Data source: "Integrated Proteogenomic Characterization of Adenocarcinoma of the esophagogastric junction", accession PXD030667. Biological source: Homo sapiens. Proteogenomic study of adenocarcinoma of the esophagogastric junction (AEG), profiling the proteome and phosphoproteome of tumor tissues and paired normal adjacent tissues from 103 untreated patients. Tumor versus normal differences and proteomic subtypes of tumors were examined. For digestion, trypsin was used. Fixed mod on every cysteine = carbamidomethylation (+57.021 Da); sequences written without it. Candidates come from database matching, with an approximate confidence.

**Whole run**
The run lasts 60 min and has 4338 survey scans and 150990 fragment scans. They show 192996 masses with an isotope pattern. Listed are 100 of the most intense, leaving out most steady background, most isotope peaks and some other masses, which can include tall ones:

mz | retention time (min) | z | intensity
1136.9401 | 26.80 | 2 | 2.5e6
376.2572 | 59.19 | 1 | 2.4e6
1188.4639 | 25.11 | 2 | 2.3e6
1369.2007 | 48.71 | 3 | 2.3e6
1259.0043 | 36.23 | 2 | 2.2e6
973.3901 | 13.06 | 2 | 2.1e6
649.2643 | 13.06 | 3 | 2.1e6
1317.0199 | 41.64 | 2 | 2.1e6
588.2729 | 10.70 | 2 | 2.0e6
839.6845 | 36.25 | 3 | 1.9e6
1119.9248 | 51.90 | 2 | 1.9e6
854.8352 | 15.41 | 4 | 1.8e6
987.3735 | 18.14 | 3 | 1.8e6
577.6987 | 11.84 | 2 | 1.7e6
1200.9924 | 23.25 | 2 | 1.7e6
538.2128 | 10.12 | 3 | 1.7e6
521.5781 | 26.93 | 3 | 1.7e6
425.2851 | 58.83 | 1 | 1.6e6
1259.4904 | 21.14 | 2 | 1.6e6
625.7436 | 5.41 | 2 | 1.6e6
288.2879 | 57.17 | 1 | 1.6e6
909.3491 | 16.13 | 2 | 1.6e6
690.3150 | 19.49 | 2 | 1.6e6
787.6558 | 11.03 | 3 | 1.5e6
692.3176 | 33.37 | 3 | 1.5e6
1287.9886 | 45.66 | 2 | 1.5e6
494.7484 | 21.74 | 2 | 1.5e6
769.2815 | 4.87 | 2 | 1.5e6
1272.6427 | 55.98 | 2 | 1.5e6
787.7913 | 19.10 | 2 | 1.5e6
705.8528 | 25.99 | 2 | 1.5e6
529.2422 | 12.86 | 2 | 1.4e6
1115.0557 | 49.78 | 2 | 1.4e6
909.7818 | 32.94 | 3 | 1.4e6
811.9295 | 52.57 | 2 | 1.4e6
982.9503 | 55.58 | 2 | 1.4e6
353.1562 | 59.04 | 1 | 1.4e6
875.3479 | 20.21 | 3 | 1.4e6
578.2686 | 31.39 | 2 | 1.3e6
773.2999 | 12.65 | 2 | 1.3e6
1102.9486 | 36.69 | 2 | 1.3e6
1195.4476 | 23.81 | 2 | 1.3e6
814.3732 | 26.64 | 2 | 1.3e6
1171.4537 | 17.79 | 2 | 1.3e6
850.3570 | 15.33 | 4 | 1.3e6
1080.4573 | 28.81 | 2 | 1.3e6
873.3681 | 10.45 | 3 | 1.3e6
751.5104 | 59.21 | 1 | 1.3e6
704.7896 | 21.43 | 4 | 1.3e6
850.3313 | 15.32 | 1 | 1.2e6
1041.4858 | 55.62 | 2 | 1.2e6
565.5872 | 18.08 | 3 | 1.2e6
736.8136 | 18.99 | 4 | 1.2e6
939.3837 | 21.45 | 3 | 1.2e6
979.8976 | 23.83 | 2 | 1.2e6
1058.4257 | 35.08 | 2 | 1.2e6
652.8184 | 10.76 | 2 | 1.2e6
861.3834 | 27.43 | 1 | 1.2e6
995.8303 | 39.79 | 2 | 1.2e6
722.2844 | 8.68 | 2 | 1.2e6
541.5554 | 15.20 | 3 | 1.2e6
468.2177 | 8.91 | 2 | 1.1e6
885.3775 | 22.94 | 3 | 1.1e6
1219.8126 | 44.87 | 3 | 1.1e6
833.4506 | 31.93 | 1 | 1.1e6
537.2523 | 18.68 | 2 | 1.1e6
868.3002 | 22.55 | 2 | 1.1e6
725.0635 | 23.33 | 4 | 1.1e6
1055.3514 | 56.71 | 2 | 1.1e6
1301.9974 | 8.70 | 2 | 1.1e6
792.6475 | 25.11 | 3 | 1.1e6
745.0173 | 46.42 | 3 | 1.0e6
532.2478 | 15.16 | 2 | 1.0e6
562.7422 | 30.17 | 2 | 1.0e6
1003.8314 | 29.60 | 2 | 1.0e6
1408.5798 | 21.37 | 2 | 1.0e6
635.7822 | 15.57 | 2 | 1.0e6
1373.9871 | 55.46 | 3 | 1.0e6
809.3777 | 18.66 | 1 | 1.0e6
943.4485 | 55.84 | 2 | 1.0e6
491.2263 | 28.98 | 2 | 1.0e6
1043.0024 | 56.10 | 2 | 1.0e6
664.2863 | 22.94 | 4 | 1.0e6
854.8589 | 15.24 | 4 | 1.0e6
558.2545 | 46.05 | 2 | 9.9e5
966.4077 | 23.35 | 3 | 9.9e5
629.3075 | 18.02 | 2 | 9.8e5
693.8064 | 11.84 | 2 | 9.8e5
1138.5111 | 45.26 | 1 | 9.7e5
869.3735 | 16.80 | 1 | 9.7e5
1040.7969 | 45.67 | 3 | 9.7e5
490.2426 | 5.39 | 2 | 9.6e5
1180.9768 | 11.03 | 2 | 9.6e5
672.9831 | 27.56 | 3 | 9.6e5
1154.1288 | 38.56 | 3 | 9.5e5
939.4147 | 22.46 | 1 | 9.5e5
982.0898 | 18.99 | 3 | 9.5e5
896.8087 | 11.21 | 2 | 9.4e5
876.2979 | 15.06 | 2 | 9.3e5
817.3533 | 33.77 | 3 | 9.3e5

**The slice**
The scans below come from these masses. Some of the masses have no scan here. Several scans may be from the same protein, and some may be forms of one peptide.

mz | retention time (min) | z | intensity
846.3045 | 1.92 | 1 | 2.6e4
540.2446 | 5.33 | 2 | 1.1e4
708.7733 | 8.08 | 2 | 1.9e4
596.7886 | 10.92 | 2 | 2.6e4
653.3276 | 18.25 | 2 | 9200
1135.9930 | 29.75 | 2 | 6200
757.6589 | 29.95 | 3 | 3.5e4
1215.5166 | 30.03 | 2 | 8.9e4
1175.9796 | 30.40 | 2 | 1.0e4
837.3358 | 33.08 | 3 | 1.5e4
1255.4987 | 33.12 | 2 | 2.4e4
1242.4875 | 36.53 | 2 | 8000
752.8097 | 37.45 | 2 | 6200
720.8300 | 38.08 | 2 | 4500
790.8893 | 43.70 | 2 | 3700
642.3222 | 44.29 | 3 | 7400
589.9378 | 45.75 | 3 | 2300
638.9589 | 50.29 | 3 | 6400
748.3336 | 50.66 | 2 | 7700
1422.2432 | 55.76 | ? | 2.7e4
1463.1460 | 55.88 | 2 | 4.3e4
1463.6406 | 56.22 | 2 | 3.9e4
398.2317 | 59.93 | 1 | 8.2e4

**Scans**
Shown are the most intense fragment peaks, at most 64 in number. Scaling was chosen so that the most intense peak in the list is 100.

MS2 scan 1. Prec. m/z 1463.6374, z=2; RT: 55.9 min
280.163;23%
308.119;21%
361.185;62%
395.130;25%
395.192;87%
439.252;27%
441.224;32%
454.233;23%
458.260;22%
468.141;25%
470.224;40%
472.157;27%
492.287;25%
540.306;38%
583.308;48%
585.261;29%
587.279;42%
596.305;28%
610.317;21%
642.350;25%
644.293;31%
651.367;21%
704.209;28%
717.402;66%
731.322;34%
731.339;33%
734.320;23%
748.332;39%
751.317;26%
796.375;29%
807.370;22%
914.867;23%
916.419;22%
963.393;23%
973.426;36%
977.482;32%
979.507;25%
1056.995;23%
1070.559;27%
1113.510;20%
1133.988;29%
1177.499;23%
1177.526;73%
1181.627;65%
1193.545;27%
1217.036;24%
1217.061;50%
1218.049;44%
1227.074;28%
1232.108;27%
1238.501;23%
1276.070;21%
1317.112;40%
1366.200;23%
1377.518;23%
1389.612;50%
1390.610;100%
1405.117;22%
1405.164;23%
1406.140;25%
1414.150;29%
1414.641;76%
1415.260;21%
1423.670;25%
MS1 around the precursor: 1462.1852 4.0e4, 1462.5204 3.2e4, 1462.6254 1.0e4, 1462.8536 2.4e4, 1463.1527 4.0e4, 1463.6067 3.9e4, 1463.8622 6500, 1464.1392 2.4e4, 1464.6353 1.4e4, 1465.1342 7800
Annotation: b3-H2O 280.163 | y3 361.185 | b4-H2O 395.192 | y5 587.279 | y6 644.293 | y7 731.339 | b8-H3PO4 751.317 | y9 916.419 | y10 973.426 | b10-H3PO4 977.482 | y12 1177.526 | y14 1389.612 | y14 13C 1390.610 | precursor-H3PO4 2+ 1414.150 | precursor-H3PO4 2+ 13C 1414.641
Top hit: SPLDPDS[Phospho]GLLSCTLPN[Deamidated]GFGGQSGPEGER via the M+1 peak, 70%; else S[Phospho]PLDPDSGLLSCTLPNGFGGQSGPEGER via the M+2 peak, 20%
From: Sentrin-specific protease 3 (SENP3, Q9H4L4)

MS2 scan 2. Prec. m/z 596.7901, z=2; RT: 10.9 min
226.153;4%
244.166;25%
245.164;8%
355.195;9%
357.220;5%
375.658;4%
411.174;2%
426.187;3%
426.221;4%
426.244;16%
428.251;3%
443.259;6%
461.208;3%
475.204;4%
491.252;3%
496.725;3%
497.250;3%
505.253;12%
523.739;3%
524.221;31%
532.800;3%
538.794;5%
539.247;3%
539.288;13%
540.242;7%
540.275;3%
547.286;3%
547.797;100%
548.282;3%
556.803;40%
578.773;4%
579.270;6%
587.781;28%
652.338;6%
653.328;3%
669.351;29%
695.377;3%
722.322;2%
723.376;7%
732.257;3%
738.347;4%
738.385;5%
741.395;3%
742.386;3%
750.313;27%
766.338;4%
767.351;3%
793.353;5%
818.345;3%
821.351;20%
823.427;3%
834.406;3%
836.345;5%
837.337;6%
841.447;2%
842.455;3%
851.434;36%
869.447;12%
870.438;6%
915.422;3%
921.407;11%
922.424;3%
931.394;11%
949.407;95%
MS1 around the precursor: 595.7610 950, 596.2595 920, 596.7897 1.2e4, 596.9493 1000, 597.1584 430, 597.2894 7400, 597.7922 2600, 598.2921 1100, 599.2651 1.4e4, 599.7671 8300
Annotation: y2-H2O 226.153 | y2 244.166 | y3-NH3 355.195 | b3 357.220 | b6 2+ 375.658 | b7 2+ 411.174 | b8-H3PO4 2+ 426.221 | b4-H3PO4 426.244 | y4 443.259 | b8 2+ 475.204 | y9-H3PO4 2+ 491.252 | y8 2+ 496.725 | b9 2+ 523.739 | b4 524.221 | y9 2+ 540.242 | precursor-H3PO4 2+ 547.797 | precursor-H2O 2+ 587.781 | b6-H3PO4 652.338 | y6 669.351 | a6 722.322 | b7-H3PO4 723.376 | y7-H3PO4 738.385 | b6 750.313 | a7 793.353 | y7-H2O 818.345 | b7 821.351 | y7 836.345 | b8-H3PO4 851.434 | a8 921.407 | b8-H2O 931.394 | b8 949.407
Top hit: LSRS[Phospho]PEAQPK, 99%
From: Double-stranded RNA-specific adenosine deaminase (ADAR, P55265)

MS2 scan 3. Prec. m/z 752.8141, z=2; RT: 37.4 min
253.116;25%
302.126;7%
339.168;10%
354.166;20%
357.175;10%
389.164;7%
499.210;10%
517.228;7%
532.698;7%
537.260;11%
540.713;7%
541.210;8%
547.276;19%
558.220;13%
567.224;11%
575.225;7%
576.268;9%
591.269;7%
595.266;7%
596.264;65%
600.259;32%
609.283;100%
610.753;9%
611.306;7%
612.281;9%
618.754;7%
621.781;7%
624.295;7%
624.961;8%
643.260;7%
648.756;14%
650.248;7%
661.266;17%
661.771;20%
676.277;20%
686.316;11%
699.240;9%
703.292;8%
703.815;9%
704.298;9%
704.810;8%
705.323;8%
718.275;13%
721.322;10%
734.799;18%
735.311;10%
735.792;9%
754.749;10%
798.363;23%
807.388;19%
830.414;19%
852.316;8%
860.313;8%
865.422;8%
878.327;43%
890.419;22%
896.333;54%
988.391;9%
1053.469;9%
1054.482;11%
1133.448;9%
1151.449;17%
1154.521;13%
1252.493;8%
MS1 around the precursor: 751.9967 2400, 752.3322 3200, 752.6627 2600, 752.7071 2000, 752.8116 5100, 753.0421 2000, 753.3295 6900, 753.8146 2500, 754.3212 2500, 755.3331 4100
Annotation: y2 253.116 | y3 354.166 | internal TPSA 357.175 | b4 389.164 | b5-H2O 499.210 | b5 517.228 | y6-H2O 591.269 | b6-H3PO4 600.259 | y6 609.283 | precursor-H3PO4 2+ 703.815 | b8-H3PO4 798.363 | y8 807.388 | b8-H2O 878.327 | y9-H3PO4 890.419 | b8 896.333 | y9 988.391 | b11-H3PO4 1053.469 | b11-H3PO4 13C 1054.482 | b11-H2O 1133.448 | b11 1151.449 | b12-H3PO4 1154.521 | b12 1252.493
Top hit: TAESQT[Phospho]PTPSATSF, 85%
From: Double-stranded RNA-specific adenosine deaminase (ADAR, P55265)

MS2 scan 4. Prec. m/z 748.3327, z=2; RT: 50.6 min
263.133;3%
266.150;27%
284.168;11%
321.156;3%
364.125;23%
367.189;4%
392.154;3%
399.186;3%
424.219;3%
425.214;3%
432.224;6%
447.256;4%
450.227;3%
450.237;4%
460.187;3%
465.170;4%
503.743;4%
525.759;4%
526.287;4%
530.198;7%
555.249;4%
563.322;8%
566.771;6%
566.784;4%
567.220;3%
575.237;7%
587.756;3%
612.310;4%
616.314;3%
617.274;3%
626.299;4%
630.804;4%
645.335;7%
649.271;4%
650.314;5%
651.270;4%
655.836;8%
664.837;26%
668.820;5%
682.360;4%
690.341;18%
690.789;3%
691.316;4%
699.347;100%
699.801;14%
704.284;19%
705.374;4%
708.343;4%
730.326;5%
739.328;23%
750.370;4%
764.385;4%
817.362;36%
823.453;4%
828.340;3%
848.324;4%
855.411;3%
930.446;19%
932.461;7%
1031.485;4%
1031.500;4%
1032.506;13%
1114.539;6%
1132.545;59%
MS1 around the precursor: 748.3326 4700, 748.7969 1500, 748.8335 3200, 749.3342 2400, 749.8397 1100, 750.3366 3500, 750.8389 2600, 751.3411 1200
Annotation: b3-H3PO4 266.150 | y2 284.168 | b3 364.125 | b4 465.170 | y9 2+ 566.784 | y4 575.237 | y10 2+ 616.314 | b11-H3PO4 2+ 626.299 | y11-H2O 2+ 655.836 | y11 2+ 664.837 | precursor-H3PO4 2+ 699.347 | y5 704.284 | precursor-H2O 2+ 739.328 | y6 817.362 | b8-H3PO4 823.453 | y7 930.446 | y8 1031.500 | b10-H3PO4 1114.539 | y9 1132.545
Top hit: S[Phospho]PVTTLLECMHK, 99%
From: Double-stranded RNA-specific adenosine deaminase (ADAR, P55265)

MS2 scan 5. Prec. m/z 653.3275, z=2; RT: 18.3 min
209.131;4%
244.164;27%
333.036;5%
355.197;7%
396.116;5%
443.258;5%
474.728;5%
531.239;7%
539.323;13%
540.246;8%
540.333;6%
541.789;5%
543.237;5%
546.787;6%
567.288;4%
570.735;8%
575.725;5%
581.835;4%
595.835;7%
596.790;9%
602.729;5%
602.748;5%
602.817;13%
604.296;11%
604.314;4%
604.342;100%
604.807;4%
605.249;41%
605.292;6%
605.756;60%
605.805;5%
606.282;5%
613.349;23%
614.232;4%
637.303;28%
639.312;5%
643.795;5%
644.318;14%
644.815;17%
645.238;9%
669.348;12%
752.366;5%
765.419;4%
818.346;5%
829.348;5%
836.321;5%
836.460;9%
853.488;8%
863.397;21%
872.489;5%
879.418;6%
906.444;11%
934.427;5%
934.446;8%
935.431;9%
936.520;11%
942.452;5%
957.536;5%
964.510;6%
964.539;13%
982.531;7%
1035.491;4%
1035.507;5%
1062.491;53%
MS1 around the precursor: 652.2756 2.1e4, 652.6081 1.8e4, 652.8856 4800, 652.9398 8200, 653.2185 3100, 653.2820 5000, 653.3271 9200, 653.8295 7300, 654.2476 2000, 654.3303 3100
Compared with scan 2, the neutral mass is about 113.07 Da heavier. Shared peaks include scan 2's y2, y4, y6 and y9 2+. Moved by the same mass: scan 2's b4 to 637.303 (b5 here), b6 to 863.397 (b7 here), b7 to 934.427 (b8 here), b8 to 1062.491 (b9 here).
Annotation: y2 244.164 | y3-NH3 355.197 | y4 443.258 | y9-H2O 2+ 531.239 | b5-H3PO4 539.323 | y9 2+ 540.246 | y10 2+ 596.790 | precursor-H3PO4 2+ 604.342 | b5 637.303 | precursor-H2O 2+ 644.318 | precursor-NH3 2+ 644.815 | y6 669.348 | b7-H3PO4 765.419 | y7-H2O 818.346 | b8-H3PO4 836.460 | b7 863.397 | a8 906.444 | b8 934.427 | b9-H3PO4 964.510 | b9 1062.491
Top hit: LLSRS[Phospho]PEAQPK, 85%; else LLS[Phospho]RSPEAQPK, 15%
From: Double-stranded RNA-specific adenosine deaminase (ADAR, P55265)

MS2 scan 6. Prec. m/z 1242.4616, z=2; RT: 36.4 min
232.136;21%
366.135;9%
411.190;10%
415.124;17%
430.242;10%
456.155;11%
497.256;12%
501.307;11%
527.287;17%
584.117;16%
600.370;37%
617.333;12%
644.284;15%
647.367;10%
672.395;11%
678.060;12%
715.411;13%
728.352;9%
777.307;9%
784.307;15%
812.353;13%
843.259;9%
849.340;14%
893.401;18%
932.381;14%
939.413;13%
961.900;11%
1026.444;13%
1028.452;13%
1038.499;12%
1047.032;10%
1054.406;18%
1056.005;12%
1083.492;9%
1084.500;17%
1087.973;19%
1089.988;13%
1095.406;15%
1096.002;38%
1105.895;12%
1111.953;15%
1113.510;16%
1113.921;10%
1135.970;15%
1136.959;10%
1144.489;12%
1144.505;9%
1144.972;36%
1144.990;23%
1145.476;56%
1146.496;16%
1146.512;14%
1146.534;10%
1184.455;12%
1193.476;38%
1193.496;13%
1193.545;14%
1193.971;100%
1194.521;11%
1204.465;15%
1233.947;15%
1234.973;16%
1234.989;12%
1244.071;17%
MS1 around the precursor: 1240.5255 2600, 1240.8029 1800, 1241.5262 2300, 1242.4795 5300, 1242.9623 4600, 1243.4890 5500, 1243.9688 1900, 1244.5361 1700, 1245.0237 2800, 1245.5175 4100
Annotation: -
Top hit: unidentified

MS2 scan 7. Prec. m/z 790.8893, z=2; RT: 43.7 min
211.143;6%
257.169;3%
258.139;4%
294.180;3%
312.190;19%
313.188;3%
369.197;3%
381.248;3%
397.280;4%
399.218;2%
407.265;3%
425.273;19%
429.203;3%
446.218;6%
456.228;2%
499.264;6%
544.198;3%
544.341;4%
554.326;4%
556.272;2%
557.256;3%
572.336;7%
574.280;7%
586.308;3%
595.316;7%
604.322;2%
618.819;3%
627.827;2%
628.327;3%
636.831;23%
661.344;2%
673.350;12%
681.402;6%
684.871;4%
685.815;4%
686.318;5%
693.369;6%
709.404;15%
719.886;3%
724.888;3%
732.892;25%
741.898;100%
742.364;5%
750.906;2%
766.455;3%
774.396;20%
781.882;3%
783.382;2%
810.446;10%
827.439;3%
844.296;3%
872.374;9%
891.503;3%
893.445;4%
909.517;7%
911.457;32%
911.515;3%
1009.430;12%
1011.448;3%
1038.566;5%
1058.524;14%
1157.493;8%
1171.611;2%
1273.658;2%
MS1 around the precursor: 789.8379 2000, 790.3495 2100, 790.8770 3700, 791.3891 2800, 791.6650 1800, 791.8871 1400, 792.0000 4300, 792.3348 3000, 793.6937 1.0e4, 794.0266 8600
Annotation: b2 211.143 | y2-H2O 258.139 | b3-H2O 294.180 | b3 312.190 | a4 397.280 | b4-H2O 407.265 | b4 425.273 | y4-H3PO4 446.218 | y8-H3PO4 2+ 456.228 | internal TLFH 499.264 | y4 544.198 | b5-H2O 554.326 | b5 572.336 | y5-H3PO4 574.280 | y10-H3PO4 2+ 586.308 | b11-H3PO4 2+ 604.322 | y11-H3PO4 2+ 636.831 | y6-H3PO4 673.350 | a6 681.402 | y11 2+ 685.815 | y11 2+ 13C 686.318 | y12-H3PO4 2+ 693.369 | b6 709.404 | precursor-H3PO4 2+ 741.898 | y12 2+ 742.364 | y7-H3PO4 774.396 | precursor-H2O 2+ 781.882 | b7 810.446 | y7 872.374 | b8-H2O 891.503 | b8 909.517 | y8-H3PO4 911.457 | y8 1009.430 | y9-H3PO4 1058.524 | y10-H3PO4 1171.611
Top hit: PLTLFHTVQS[Phospho]TEK, 75%; else PLTLFHTVQST[Phospho]EK, 25%
From: Rho GTPase-activating protein 26 (ARHGAP26, Q9UNA1)

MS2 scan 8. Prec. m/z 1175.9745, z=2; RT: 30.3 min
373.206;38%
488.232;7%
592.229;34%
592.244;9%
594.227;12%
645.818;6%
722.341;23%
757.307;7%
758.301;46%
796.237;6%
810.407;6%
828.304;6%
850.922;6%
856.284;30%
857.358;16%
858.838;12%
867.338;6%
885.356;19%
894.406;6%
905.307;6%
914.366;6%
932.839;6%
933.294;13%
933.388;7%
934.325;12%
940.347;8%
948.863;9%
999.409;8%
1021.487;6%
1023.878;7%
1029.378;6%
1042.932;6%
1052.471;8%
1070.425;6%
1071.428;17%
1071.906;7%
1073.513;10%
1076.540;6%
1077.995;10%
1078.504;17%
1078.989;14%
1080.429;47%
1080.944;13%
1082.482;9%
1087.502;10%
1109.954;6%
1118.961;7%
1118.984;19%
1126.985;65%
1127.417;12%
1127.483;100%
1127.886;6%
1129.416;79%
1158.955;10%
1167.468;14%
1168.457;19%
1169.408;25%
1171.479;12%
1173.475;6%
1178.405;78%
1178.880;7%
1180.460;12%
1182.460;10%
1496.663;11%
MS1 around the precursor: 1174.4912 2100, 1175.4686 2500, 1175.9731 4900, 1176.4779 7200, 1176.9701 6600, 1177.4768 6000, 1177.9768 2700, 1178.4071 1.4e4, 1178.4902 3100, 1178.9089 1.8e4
Annotation: y4 592.229 | b6 757.307 | y6-H3PO4 758.301 | y6 856.284 | a7 857.358 | b7-H2O 867.338 | b7 885.356 | b9 999.409 | b10 1070.425 | b11-H3PO4 1073.513 | b19-NH3 2+ 1080.429 | y9-H3PO4 1082.482 | y19-H2O 2+ 1109.954 | y19 2+ 1118.961 | precursor-H3PO4 2+ 1126.985 | precursor-H3PO4 2+ 13C 1127.483 | precursor-NH3 2+ 1167.468 | b11 1171.479 | y9 1180.460 | y14-H3PO4 1496.663
Top hit: NHLS[Phospho]PQQGGATPQVPS[Phospho]PCCR, 90%
From: Sentrin-specific protease 3 (SENP3, Q9H4L4)

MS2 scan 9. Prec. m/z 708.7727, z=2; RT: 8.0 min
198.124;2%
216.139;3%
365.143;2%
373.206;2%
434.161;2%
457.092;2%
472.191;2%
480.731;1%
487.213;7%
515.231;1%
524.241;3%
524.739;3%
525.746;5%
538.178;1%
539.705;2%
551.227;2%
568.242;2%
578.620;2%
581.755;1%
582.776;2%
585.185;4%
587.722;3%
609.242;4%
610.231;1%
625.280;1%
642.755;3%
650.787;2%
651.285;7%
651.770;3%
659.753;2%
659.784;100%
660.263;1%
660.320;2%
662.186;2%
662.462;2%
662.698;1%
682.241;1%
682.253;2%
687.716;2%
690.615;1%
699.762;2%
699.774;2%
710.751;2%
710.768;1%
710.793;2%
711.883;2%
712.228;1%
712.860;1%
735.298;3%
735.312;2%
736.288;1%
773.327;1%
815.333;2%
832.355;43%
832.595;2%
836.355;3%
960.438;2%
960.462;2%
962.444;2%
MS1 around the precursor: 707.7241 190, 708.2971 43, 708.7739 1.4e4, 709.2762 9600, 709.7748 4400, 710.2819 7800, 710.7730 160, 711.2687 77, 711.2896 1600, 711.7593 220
Annotation: b4 457.092 | y8 2+ 480.731 | b5-H3PO4 487.213 | y9-H2O 2+ 515.231 | y9 2+ 524.241 | y9 2+ 13C 524.739 | y4 551.227 | y10 2+ 581.755 | b5 585.185 | y11 2+ 625.280 | precursor-H3PO4 2+ 659.784 | b6 682.241 | precursor-H2O 2+ 699.774 | y6 735.312 | y7-NH3 815.333 | y7 832.355 | y8 960.462
Top hit: S[Phospho]SDSKPPSCSER, 75%; else SS[Phospho]DSKPPSCSER, 20%
From: Rho GTPase-activating protein 26 (ARHGAP26, Q9UNA1)

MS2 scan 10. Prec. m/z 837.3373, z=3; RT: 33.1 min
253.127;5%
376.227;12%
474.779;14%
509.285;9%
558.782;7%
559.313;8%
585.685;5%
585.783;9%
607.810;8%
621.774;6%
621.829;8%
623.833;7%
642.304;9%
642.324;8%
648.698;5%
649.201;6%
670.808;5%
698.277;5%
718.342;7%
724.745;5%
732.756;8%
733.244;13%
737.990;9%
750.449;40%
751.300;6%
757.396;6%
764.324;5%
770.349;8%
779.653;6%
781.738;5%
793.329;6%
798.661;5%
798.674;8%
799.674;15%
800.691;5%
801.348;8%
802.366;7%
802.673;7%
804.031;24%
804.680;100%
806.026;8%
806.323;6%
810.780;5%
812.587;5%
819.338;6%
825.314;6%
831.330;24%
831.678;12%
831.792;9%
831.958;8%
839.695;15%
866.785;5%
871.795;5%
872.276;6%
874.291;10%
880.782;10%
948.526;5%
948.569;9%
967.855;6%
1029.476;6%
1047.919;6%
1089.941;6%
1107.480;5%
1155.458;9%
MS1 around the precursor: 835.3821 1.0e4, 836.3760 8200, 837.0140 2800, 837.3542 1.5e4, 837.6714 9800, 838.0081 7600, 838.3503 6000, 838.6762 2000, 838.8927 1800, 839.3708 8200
Annotation: y9 2+ 474.779 | y10-H3PO4 2+ 509.285 | y11 2+ 607.810 | b11 2+ 648.698 | b11 2+ 13C 649.201 | b13-H3PO4 2+ 732.756 | y7 750.449 | b13 2+ 781.738 | precursor-H3PO4 3+ 804.680 | b8-H3PO4 825.314 | precursor-H2O 3+ 831.330 | precursor-NH3 3+ 831.678 | b15-H3PO4 2+ 831.792 | b15-H2O 2+ 871.795 | b15-NH3 2+ 872.276 | b15 2+ 880.782
Top hit: SNSQS[Phospho]DSHDEEVS[Phospho]PTPPNPVVK, 20%; else S[Phospho]NSQSDSHDEEVS[Phospho]PTPPNPVVK, 15%; else SNS[Phospho]QSDSHDEEVS[Phospho]PTPPNPVVK, 10%; else SNSQSDS[Phospho]HDEEVS[Phospho]PTPPNPVVK, 10%
From: cAMP-dependent protein kinase type I-beta regulatory subunit (PRKAR1B, P31321), if the peptide is right

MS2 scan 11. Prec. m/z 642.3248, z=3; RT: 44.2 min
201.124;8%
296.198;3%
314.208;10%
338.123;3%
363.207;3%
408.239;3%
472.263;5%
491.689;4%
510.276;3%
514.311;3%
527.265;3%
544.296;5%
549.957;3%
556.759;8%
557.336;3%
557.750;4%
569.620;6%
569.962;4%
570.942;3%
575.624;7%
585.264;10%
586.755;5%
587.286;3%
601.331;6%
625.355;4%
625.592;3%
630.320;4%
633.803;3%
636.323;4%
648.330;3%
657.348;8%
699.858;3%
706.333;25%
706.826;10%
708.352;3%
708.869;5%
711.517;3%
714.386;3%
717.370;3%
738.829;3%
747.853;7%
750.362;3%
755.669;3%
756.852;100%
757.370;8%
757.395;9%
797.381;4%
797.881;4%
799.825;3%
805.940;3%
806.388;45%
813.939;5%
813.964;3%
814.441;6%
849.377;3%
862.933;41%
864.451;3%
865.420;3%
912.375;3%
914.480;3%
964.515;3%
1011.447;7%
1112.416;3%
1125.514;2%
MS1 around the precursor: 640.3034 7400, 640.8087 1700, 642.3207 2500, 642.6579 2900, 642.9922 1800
Annotation: b2 201.124 | b3-H2O 296.198 | b3 314.208 | internal RT[Phospho] 338.123 | y9 2+ 556.759 | y15 3+ 575.624 | y10 2+ 585.264 | y5 601.331 | b6-H2O 625.355 | precursor-H2O 3+ 636.323 | y12-H3PO4 2+ 657.348 | y12 2+ 706.333 | y13-H2O 2+ 747.853 | y13 2+ 756.852 | y14-H3PO4 2+ 757.395 | y14-H2O 2+ 797.381 | y14-NH3 2+ 797.881 | y14 2+ 806.388 | y15-H3PO4 2+ 813.939 | y15-H3PO4 2+ 13C 814.441 | y15 2+ 862.933
Top hit: SLLVTELGSSRT[Phospho]PETVR, 50%; else SLLVTELGSS[Phospho]RTPETVR, 20%; else SLLVTELGS[Phospho]SRTPETVR, 20%
From: Inositol monophosphatase 1 (IMPA1, P29218)

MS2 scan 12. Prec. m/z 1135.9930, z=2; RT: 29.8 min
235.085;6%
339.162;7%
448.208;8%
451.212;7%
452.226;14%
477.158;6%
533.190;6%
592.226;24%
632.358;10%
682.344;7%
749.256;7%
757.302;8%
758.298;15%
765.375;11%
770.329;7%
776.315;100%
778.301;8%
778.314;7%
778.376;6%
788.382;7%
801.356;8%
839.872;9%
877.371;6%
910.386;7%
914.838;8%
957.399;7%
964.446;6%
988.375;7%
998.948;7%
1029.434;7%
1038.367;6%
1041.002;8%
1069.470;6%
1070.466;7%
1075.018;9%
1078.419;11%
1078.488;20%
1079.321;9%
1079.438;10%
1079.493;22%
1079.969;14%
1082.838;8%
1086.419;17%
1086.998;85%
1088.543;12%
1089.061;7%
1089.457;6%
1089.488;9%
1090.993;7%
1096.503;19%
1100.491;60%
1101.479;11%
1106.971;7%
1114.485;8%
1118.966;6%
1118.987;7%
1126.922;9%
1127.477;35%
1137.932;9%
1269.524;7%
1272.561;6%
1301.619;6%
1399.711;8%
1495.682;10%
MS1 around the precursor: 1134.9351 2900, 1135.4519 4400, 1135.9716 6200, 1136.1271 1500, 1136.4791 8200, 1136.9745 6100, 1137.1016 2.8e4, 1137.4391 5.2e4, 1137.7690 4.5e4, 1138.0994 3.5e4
Annotation: b2-NH3 235.085 | b4 452.226 | y4 592.226 | y6-H2O 758.298 | y6 776.315 | b7-NH3 788.382 | y16 2+ 910.386 | y19-NH3 2+ 1070.466 | precursor-H3PO4 2+ 1086.998 | y9 1100.491 | precursor-NH3 2+ 1127.477 | b14 1495.682
Top hit: NHLSPQQGGAT[Phospho]PQVPSPCCR, 40%; else NHLS[Phospho]PQQGGATPQVPSPCCR, 20%
From: Sentrin-specific protease 3 (SENP3, Q9H4L4), if the peptide is right

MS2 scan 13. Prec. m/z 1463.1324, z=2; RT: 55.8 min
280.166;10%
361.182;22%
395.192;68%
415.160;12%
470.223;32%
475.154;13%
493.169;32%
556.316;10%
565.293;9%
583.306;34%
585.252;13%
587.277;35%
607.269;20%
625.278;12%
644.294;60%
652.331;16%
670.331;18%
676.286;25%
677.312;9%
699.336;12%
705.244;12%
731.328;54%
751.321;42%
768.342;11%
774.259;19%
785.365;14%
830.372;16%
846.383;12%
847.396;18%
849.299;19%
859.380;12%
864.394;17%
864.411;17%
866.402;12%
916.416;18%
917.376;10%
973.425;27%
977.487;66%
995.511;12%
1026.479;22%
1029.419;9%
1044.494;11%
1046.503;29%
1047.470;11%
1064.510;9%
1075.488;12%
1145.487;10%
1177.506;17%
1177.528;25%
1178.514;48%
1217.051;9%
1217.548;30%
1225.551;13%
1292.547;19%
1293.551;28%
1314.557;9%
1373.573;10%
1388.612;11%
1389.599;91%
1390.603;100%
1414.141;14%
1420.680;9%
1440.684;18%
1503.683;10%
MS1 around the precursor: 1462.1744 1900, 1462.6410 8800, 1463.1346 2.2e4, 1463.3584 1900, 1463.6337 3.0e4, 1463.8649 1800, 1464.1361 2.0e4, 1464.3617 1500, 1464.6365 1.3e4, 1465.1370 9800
Annotation: b3-H3PO4 280.166 | y3 361.182 | b4-H3PO4 395.192 | internal PDSGL 470.223 | b4-H2O 475.154 | b4 493.169 | internal PDSGLL 583.306 | y5 587.277 | b6-H3PO4 607.269 | internal PLDPDS 625.278 | y6 644.294 | b6 705.244 | y7 731.328 | b8-H3PO4 751.321 | b7-H2O 774.259 | b8 849.299 | y8 859.380 | b9-H3PO4 864.411 | y9 916.416 | y18-NH3 2+ 917.376 | y10 973.425 | b10-H3PO4 977.487 | a10 1047.470 | b11-H3PO4 1064.510 | b10 1075.488 | y12 1177.528 | y24 2+ 1217.051 | y13 1292.547 | y13 13C 1293.551 | y14 1389.599 | y14 13C 1390.603 | precursor-H3PO4 2+ 1414.141
Top hit: S[Phospho]PLDPDSGLLSCTLPN[Deamidated]GFGGQSGPEGER, 90%
From: Sentrin-specific protease 3 (SENP3, Q9H4L4)

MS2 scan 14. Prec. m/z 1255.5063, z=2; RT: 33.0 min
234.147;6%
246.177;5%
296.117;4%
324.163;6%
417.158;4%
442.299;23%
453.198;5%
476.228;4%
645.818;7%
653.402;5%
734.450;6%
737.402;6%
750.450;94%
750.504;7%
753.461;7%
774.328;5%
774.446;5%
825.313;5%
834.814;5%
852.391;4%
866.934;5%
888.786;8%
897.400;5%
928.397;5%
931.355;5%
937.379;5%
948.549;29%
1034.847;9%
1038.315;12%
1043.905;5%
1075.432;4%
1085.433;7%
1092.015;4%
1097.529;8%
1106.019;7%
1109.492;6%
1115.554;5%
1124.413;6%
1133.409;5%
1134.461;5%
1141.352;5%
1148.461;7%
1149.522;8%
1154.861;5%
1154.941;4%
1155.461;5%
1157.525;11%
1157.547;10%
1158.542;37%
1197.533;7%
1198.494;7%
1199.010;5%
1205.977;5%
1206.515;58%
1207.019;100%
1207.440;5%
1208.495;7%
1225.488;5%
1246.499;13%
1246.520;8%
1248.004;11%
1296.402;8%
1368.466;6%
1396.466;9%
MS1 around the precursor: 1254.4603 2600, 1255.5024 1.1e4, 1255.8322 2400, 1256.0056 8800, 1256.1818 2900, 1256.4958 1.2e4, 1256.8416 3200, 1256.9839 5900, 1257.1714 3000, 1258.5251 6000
Annotation: y2 246.177 | y4 442.299 | y6 653.402 | y7 750.450 | b8-H3PO4 825.313 | y16-H2O 2+ 897.400 | y9 948.549 | b18 2+ 1034.847 | b9 1038.315 | y10-H2O 1097.529 | y10 1115.554 | b20-NH3 2+ 1124.413 | precursor-H3PO4 2+ 1206.515 | precursor-H3PO4 2+ 13C 1207.019 | precursor-H2O 2+ 1246.499 | b11 1296.402
Top hit: S[Phospho]NSQSDSHDEEVS[Phospho]PTPPNPVVK, 75%; else SNSQSDS[Phospho]HDEEVS[Phospho]PTPPNPVVK, 10%
From: cAMP-dependent protein kinase type I-beta regulatory subunit (PRKAR1B, P31321)

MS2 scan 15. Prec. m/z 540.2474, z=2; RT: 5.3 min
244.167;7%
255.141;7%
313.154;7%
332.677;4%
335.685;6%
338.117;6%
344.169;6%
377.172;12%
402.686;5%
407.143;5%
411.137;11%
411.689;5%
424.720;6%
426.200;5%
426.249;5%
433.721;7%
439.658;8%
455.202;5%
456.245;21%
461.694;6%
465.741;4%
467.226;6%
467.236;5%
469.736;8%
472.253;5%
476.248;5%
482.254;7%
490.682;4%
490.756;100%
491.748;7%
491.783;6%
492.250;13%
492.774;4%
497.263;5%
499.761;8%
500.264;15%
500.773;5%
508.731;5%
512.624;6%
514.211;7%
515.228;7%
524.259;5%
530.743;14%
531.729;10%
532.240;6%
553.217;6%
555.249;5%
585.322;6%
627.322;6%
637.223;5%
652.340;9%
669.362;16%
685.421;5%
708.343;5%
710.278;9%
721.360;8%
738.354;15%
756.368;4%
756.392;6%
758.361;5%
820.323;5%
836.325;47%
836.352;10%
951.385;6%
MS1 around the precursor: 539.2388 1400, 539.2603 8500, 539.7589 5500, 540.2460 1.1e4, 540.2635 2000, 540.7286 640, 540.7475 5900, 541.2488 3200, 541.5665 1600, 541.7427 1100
Against scan 2, the neutral mass is about 113.09 Da lighter. The peaks in common include scan 2's y2, y6 and y7. Shifted by that mass: scan 2's b4 to 411.137 (b3 here), b6 to 637.223 (b5 here), b8 to 836.325 (b7 here).
Annotation: y2 244.167 | b3 411.137 | precursor-NH3 2+ 531.729 | b5 637.223 | y6-NH3 652.340 | y6 669.362 | b7-H3PO4 738.354 | b7 836.325 | y7 836.352
Top hit: SRS[Phospho]PEAQPK, 75%; else S[Phospho]RSPEAQPK, 20%
From: Double-stranded RNA-specific adenosine deaminase (ADAR, P55265)

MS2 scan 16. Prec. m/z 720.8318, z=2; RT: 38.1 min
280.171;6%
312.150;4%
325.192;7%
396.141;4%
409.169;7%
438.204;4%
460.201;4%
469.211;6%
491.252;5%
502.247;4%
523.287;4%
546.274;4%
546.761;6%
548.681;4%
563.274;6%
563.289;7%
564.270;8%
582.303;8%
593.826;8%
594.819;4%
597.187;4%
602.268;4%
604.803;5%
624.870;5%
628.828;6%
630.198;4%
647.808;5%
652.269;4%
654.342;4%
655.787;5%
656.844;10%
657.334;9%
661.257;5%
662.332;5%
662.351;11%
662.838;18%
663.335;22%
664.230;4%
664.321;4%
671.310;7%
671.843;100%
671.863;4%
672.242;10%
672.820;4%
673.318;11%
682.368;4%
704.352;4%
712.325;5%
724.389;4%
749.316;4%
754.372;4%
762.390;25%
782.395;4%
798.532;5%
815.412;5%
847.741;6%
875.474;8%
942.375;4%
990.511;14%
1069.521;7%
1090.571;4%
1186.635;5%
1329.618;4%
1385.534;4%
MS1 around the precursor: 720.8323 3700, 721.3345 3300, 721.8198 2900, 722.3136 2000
Annotation: y4 491.252 | y11 2+ 593.826 | b6-H2O 661.257 | y6 663.335 | precursor-H3PO4 2+ 671.843 | precursor-NH3 2+ 712.325 | y7 762.390 | y8 875.474 | y9 990.511 | y11 1186.635
Top hit: SS[Phospho]PVDLVTATDQK, 70%; else S[Phospho]SPVDLVTATDQK, 30%
From: Inositol monophosphatase 1 (IMPA1, P29218)

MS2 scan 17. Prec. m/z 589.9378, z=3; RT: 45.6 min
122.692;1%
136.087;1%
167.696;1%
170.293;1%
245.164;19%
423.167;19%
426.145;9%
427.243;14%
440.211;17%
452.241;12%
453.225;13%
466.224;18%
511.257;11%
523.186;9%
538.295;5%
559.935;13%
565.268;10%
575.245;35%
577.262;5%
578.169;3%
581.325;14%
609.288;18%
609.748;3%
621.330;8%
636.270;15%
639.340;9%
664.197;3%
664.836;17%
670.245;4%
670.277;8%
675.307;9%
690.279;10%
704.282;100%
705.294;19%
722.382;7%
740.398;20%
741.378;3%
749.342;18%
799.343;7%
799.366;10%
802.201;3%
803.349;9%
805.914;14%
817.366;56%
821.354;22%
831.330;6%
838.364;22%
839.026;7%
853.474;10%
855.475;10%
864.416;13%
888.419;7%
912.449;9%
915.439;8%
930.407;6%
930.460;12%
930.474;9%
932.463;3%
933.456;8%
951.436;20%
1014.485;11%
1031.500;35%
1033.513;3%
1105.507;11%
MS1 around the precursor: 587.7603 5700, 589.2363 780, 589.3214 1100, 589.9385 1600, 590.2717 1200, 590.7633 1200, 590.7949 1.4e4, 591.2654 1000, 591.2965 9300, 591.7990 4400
Relative to scan 4, this peptide measures about 272.14 Da heavier. Shared peaks include that scan's y4, y5, y6, y7, y8 and y11 2+. Shifted by that mass: that scan's b3 to 636.270 (b6 here).
Annotation: a3 245.164 | b9-H3PO4 2+ 427.243 | b6-H3PO4 538.295 | y4 575.245 | b6 636.270 | b7-H3PO4 639.340 | y11 2+ 664.836 | y5 704.282 | b8-H3PO4 740.398 | y6-H2O 799.366 | y6 817.366 | b8-NH3 821.354 | b8 838.364 | b9-H3PO4 853.474 | y7-H2O 912.449 | y7 930.460 | b9-H2O 933.456 | b9 951.436 | y8-NH3 1014.485 | y8 1031.500
Top hit: SGKS[Phospho]PVTTLLECMHK, 60%; else S[Phospho]GKSPVTTLLECMHK, 35%
From: Double-stranded RNA-specific adenosine deaminase (ADAR, P55265)

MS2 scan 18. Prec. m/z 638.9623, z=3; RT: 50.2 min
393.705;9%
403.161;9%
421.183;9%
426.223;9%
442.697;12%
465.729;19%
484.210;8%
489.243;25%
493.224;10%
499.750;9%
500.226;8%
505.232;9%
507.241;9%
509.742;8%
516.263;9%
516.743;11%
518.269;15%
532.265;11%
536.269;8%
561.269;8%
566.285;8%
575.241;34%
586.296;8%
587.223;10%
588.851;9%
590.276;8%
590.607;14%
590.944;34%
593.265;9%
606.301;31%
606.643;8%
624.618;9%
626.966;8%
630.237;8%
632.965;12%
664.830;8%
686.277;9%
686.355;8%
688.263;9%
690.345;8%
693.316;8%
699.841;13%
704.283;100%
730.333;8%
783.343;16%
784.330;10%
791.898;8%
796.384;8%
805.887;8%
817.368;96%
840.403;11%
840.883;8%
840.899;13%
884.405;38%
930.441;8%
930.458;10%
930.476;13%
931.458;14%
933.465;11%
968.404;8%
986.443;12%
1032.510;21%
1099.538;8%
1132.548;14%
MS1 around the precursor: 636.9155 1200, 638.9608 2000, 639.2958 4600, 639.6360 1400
Compared with scan 4, the neutral mass is about 419.21 Da heavier. The peaks in common include that scan's y4, y5, y6, y7, y9 and y11 2+. Moved by the same mass: scan 4's b3 to 783.343 (b7 here).
Annotation: b8-H3PO4 2+ 393.705 | internal LEC 403.161 | b8 2+ 442.697 | y7 2+ 465.729 | b9-H2O 2+ 484.210 | b5-H3PO4 489.243 | b9 2+ 493.224 | y8-H2O 2+ 507.241 | y4 575.241 | b6-H3PO4 586.296 | b5 587.223 | b11 2+ 606.301 | precursor-H2O 3+ 632.965 | y11 2+ 664.830 | y5-H2O 686.277 | y5 704.283 | b7 783.343 | y14-H3PO4 2+ 791.898 | y6 817.368 | y14 2+ 840.899 | y7 930.458 | b9-NH3 968.404 | y9 1132.548
Top hit: FSGKS[Phospho]PVTTLLECMHK, 95%
From: Double-stranded RNA-specific adenosine deaminase (ADAR, P55265)

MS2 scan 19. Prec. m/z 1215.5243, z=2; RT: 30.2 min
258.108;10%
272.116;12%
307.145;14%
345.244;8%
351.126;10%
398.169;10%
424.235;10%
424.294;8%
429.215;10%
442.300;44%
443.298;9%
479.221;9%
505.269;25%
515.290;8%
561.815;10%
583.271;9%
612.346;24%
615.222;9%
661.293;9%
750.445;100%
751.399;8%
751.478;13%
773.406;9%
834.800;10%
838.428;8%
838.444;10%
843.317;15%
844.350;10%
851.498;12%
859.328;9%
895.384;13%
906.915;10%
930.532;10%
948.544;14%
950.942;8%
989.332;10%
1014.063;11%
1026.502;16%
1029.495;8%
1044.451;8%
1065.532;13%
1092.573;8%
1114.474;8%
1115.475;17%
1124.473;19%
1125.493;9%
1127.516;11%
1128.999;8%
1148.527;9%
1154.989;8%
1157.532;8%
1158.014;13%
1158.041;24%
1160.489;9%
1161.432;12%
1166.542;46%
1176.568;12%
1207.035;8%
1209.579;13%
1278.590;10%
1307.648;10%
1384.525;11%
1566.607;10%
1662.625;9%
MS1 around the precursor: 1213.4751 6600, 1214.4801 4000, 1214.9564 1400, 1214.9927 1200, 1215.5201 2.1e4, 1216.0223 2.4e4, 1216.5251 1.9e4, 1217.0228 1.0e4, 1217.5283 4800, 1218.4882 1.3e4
Annotation: y3 345.244 | y4 442.300 | y7 750.445 | b8 843.317 | y8 851.498 | y9-H2O 930.532 | y9 948.544 | precursor-H3PO4 2+ 1166.542 | b13-H3PO4 1384.525
Top hit: SNSQSDSHDEEVS[Phospho]PTPPNPVVK, 75%; else S[Phospho]NSQSDSHDEEVSPTPPNPVVK, 15%
From: cAMP-dependent protein kinase type I-beta regulatory subunit (PRKAR1B, P31321)

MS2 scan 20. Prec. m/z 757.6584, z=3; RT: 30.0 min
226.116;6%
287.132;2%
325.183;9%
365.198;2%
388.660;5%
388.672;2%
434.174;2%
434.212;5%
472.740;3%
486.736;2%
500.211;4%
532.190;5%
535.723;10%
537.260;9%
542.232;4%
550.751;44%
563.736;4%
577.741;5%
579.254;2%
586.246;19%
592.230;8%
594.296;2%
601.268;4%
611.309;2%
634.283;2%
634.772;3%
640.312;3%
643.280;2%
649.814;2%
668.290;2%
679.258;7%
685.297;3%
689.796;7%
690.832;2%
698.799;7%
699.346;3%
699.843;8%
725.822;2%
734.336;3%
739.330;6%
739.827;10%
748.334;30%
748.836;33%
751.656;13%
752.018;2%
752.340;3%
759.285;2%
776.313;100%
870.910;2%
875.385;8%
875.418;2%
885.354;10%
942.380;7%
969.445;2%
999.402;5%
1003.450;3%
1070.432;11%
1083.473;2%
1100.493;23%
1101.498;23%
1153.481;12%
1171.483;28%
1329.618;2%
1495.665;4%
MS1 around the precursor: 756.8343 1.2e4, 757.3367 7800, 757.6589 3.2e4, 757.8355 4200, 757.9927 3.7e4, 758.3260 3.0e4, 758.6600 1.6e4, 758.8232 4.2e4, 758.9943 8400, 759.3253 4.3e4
Against scan 8, the neutral mass is about 79.98 Da lighter. Shared peaks include that scan's b7, b9, b10, b11 and y4. Moved by the same mass: scan 8's y6 to 776.313, y9 to 1100.493.
Annotation: internal PQ 226.116 | internal GGAT 287.132 | b3 365.198 | y6 2+ 388.660 | b7-H2O 2+ 434.174 | b4-H3PO4 434.212 | b10-H3PO4 2+ 486.736 | b9 2+ 500.211 | b4 532.190 | b10 2+ 535.723 | b11-H3PO4 2+ 537.260 | y9-NH3 2+ 542.232 | y9 2+ 550.751 | b11-NH3 2+ 577.741 | b11 2+ 586.246 | y4 592.230 | y10 2+ 601.268 | b12 2+ 634.772 | b13-H3PO4 2+ 649.814 | y5 679.258 | y13-NH3 2+ 685.297 | b13-H2O 2+ 689.796 | b13 2+ 698.799 | b14-H3PO4 2+ 699.346 | b14-H2O 2+ 739.330 | b14-NH3 2+ 739.827 | b14 2+ 748.334 | y14-H2O 2+ 748.836 | precursor-H2O 3+ 751.656 | y6-NH3 759.285 | y6 776.313 | y7 875.385 | b7 885.354 | b8 942.380 | b9 999.402 | y8 1003.450 | b10 1070.432 | y9-NH3 1083.473 | y9 1100.493 | y9 13C 1101.498 | b11-H2O 1153.481 | b11 1171.483 | y12 1329.618 | b14 1495.665
Top hit: NHLS[Phospho]PQQGGATPQVPSPCCR, 99%
From: Sentrin-specific protease 3 (SENP3, Q9H4L4)

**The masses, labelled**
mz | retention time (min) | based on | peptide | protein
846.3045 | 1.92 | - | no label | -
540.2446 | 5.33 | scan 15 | SRS[Phospho]PEAQPK (site uncertain) | ADAR
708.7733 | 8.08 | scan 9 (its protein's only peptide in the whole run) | S[Phospho]SDSKPPSCSER (site uncertain) | ARHGAP26 (rests on one peptide)
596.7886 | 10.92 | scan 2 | LSRS[Phospho]PEAQPK | ADAR
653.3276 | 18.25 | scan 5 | LLSRS[Phospho]PEAQPK (site uncertain) | ADAR
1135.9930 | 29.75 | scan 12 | NHLSPQQGGAT[Phospho]PQVPSPCCR (only a guess) | SENP3, if the peptide is right
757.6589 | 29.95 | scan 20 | NHLS[Phospho]PQQGGATPQVPSPCCR | SENP3
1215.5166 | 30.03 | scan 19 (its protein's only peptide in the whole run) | SNSQSDSHDEEVS[Phospho]PTPPNPVVK (site uncertain) | PRKAR1B (rests on one peptide)
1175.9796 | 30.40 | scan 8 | NHLS[Phospho]PQQGGATPQVPS[Phospho]PCCR | SENP3
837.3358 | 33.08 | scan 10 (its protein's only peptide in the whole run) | SNSQS[Phospho]DSHDEEVS[Phospho]PTPPNPVVK (only a guess) | PRKAR1B, if the peptide is right (rests on one peptide)
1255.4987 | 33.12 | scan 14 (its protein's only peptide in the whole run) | S[Phospho]NSQSDSHDEEVS[Phospho]PTPPNPVVK (site uncertain) | PRKAR1B (rests on one peptide)
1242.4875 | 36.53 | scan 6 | no label | -
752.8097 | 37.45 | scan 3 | TAESQT[Phospho]PTPSATSF | ADAR
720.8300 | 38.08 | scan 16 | SS[Phospho]PVDLVTATDQK (site uncertain) | IMPA1
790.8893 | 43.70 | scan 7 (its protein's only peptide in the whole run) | PLTLFHTVQS[Phospho]TEK (site uncertain) | ARHGAP26 (rests on one peptide)
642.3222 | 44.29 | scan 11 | SLLVTELGSSRT[Phospho]PETVR (site uncertain) | IMPA1
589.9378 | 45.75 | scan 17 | SGKS[Phospho]PVTTLLECMHK (site uncertain) | ADAR
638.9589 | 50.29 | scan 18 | FSGKS[Phospho]PVTTLLECMHK | ADAR
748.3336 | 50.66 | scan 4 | S[Phospho]PVTTLLECMHK | ADAR
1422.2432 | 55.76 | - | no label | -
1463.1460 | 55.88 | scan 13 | S[Phospho]PLDPDSGLLSCTLPN[Deamidated]GFGGQSGPEGER | SENP3
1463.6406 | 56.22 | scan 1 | SPLDPDS[Phospho]GLLSCTLPN[Deamidated]GFGGQSGPEGER via the M+1 peak (modification uncertain) | SENP3
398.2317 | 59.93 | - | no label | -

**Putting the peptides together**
- Scans 1, 8, 13 and 20: 2 peptides of Sentrin-specific protease 3 (SENP3, Q9H4L4). These scans cover residues 166-185 and 232-259 of its 574 residues. Scan 12 may belong here too.
- Scans 2, 3, 4, 5, 15, 17 and 18: 7 peptides of Double-stranded RNA-specific adenosine deaminase (ADAR, P55265). These scans cover residues 596-625 and 821-831 of its 1226 residues.
- Scans 7 and 9: 2 peptides of Rho GTPase-activating protein 26 (ARHGAP26, Q9UNA1). These scans cover residues 588-612 of its 814 residues.
- Scans 11 and 16: 2 peptides of Inositol monophosphatase 1 (IMPA1, P29218). These scans cover residues 37-49 and 157-173 of its 277 residues.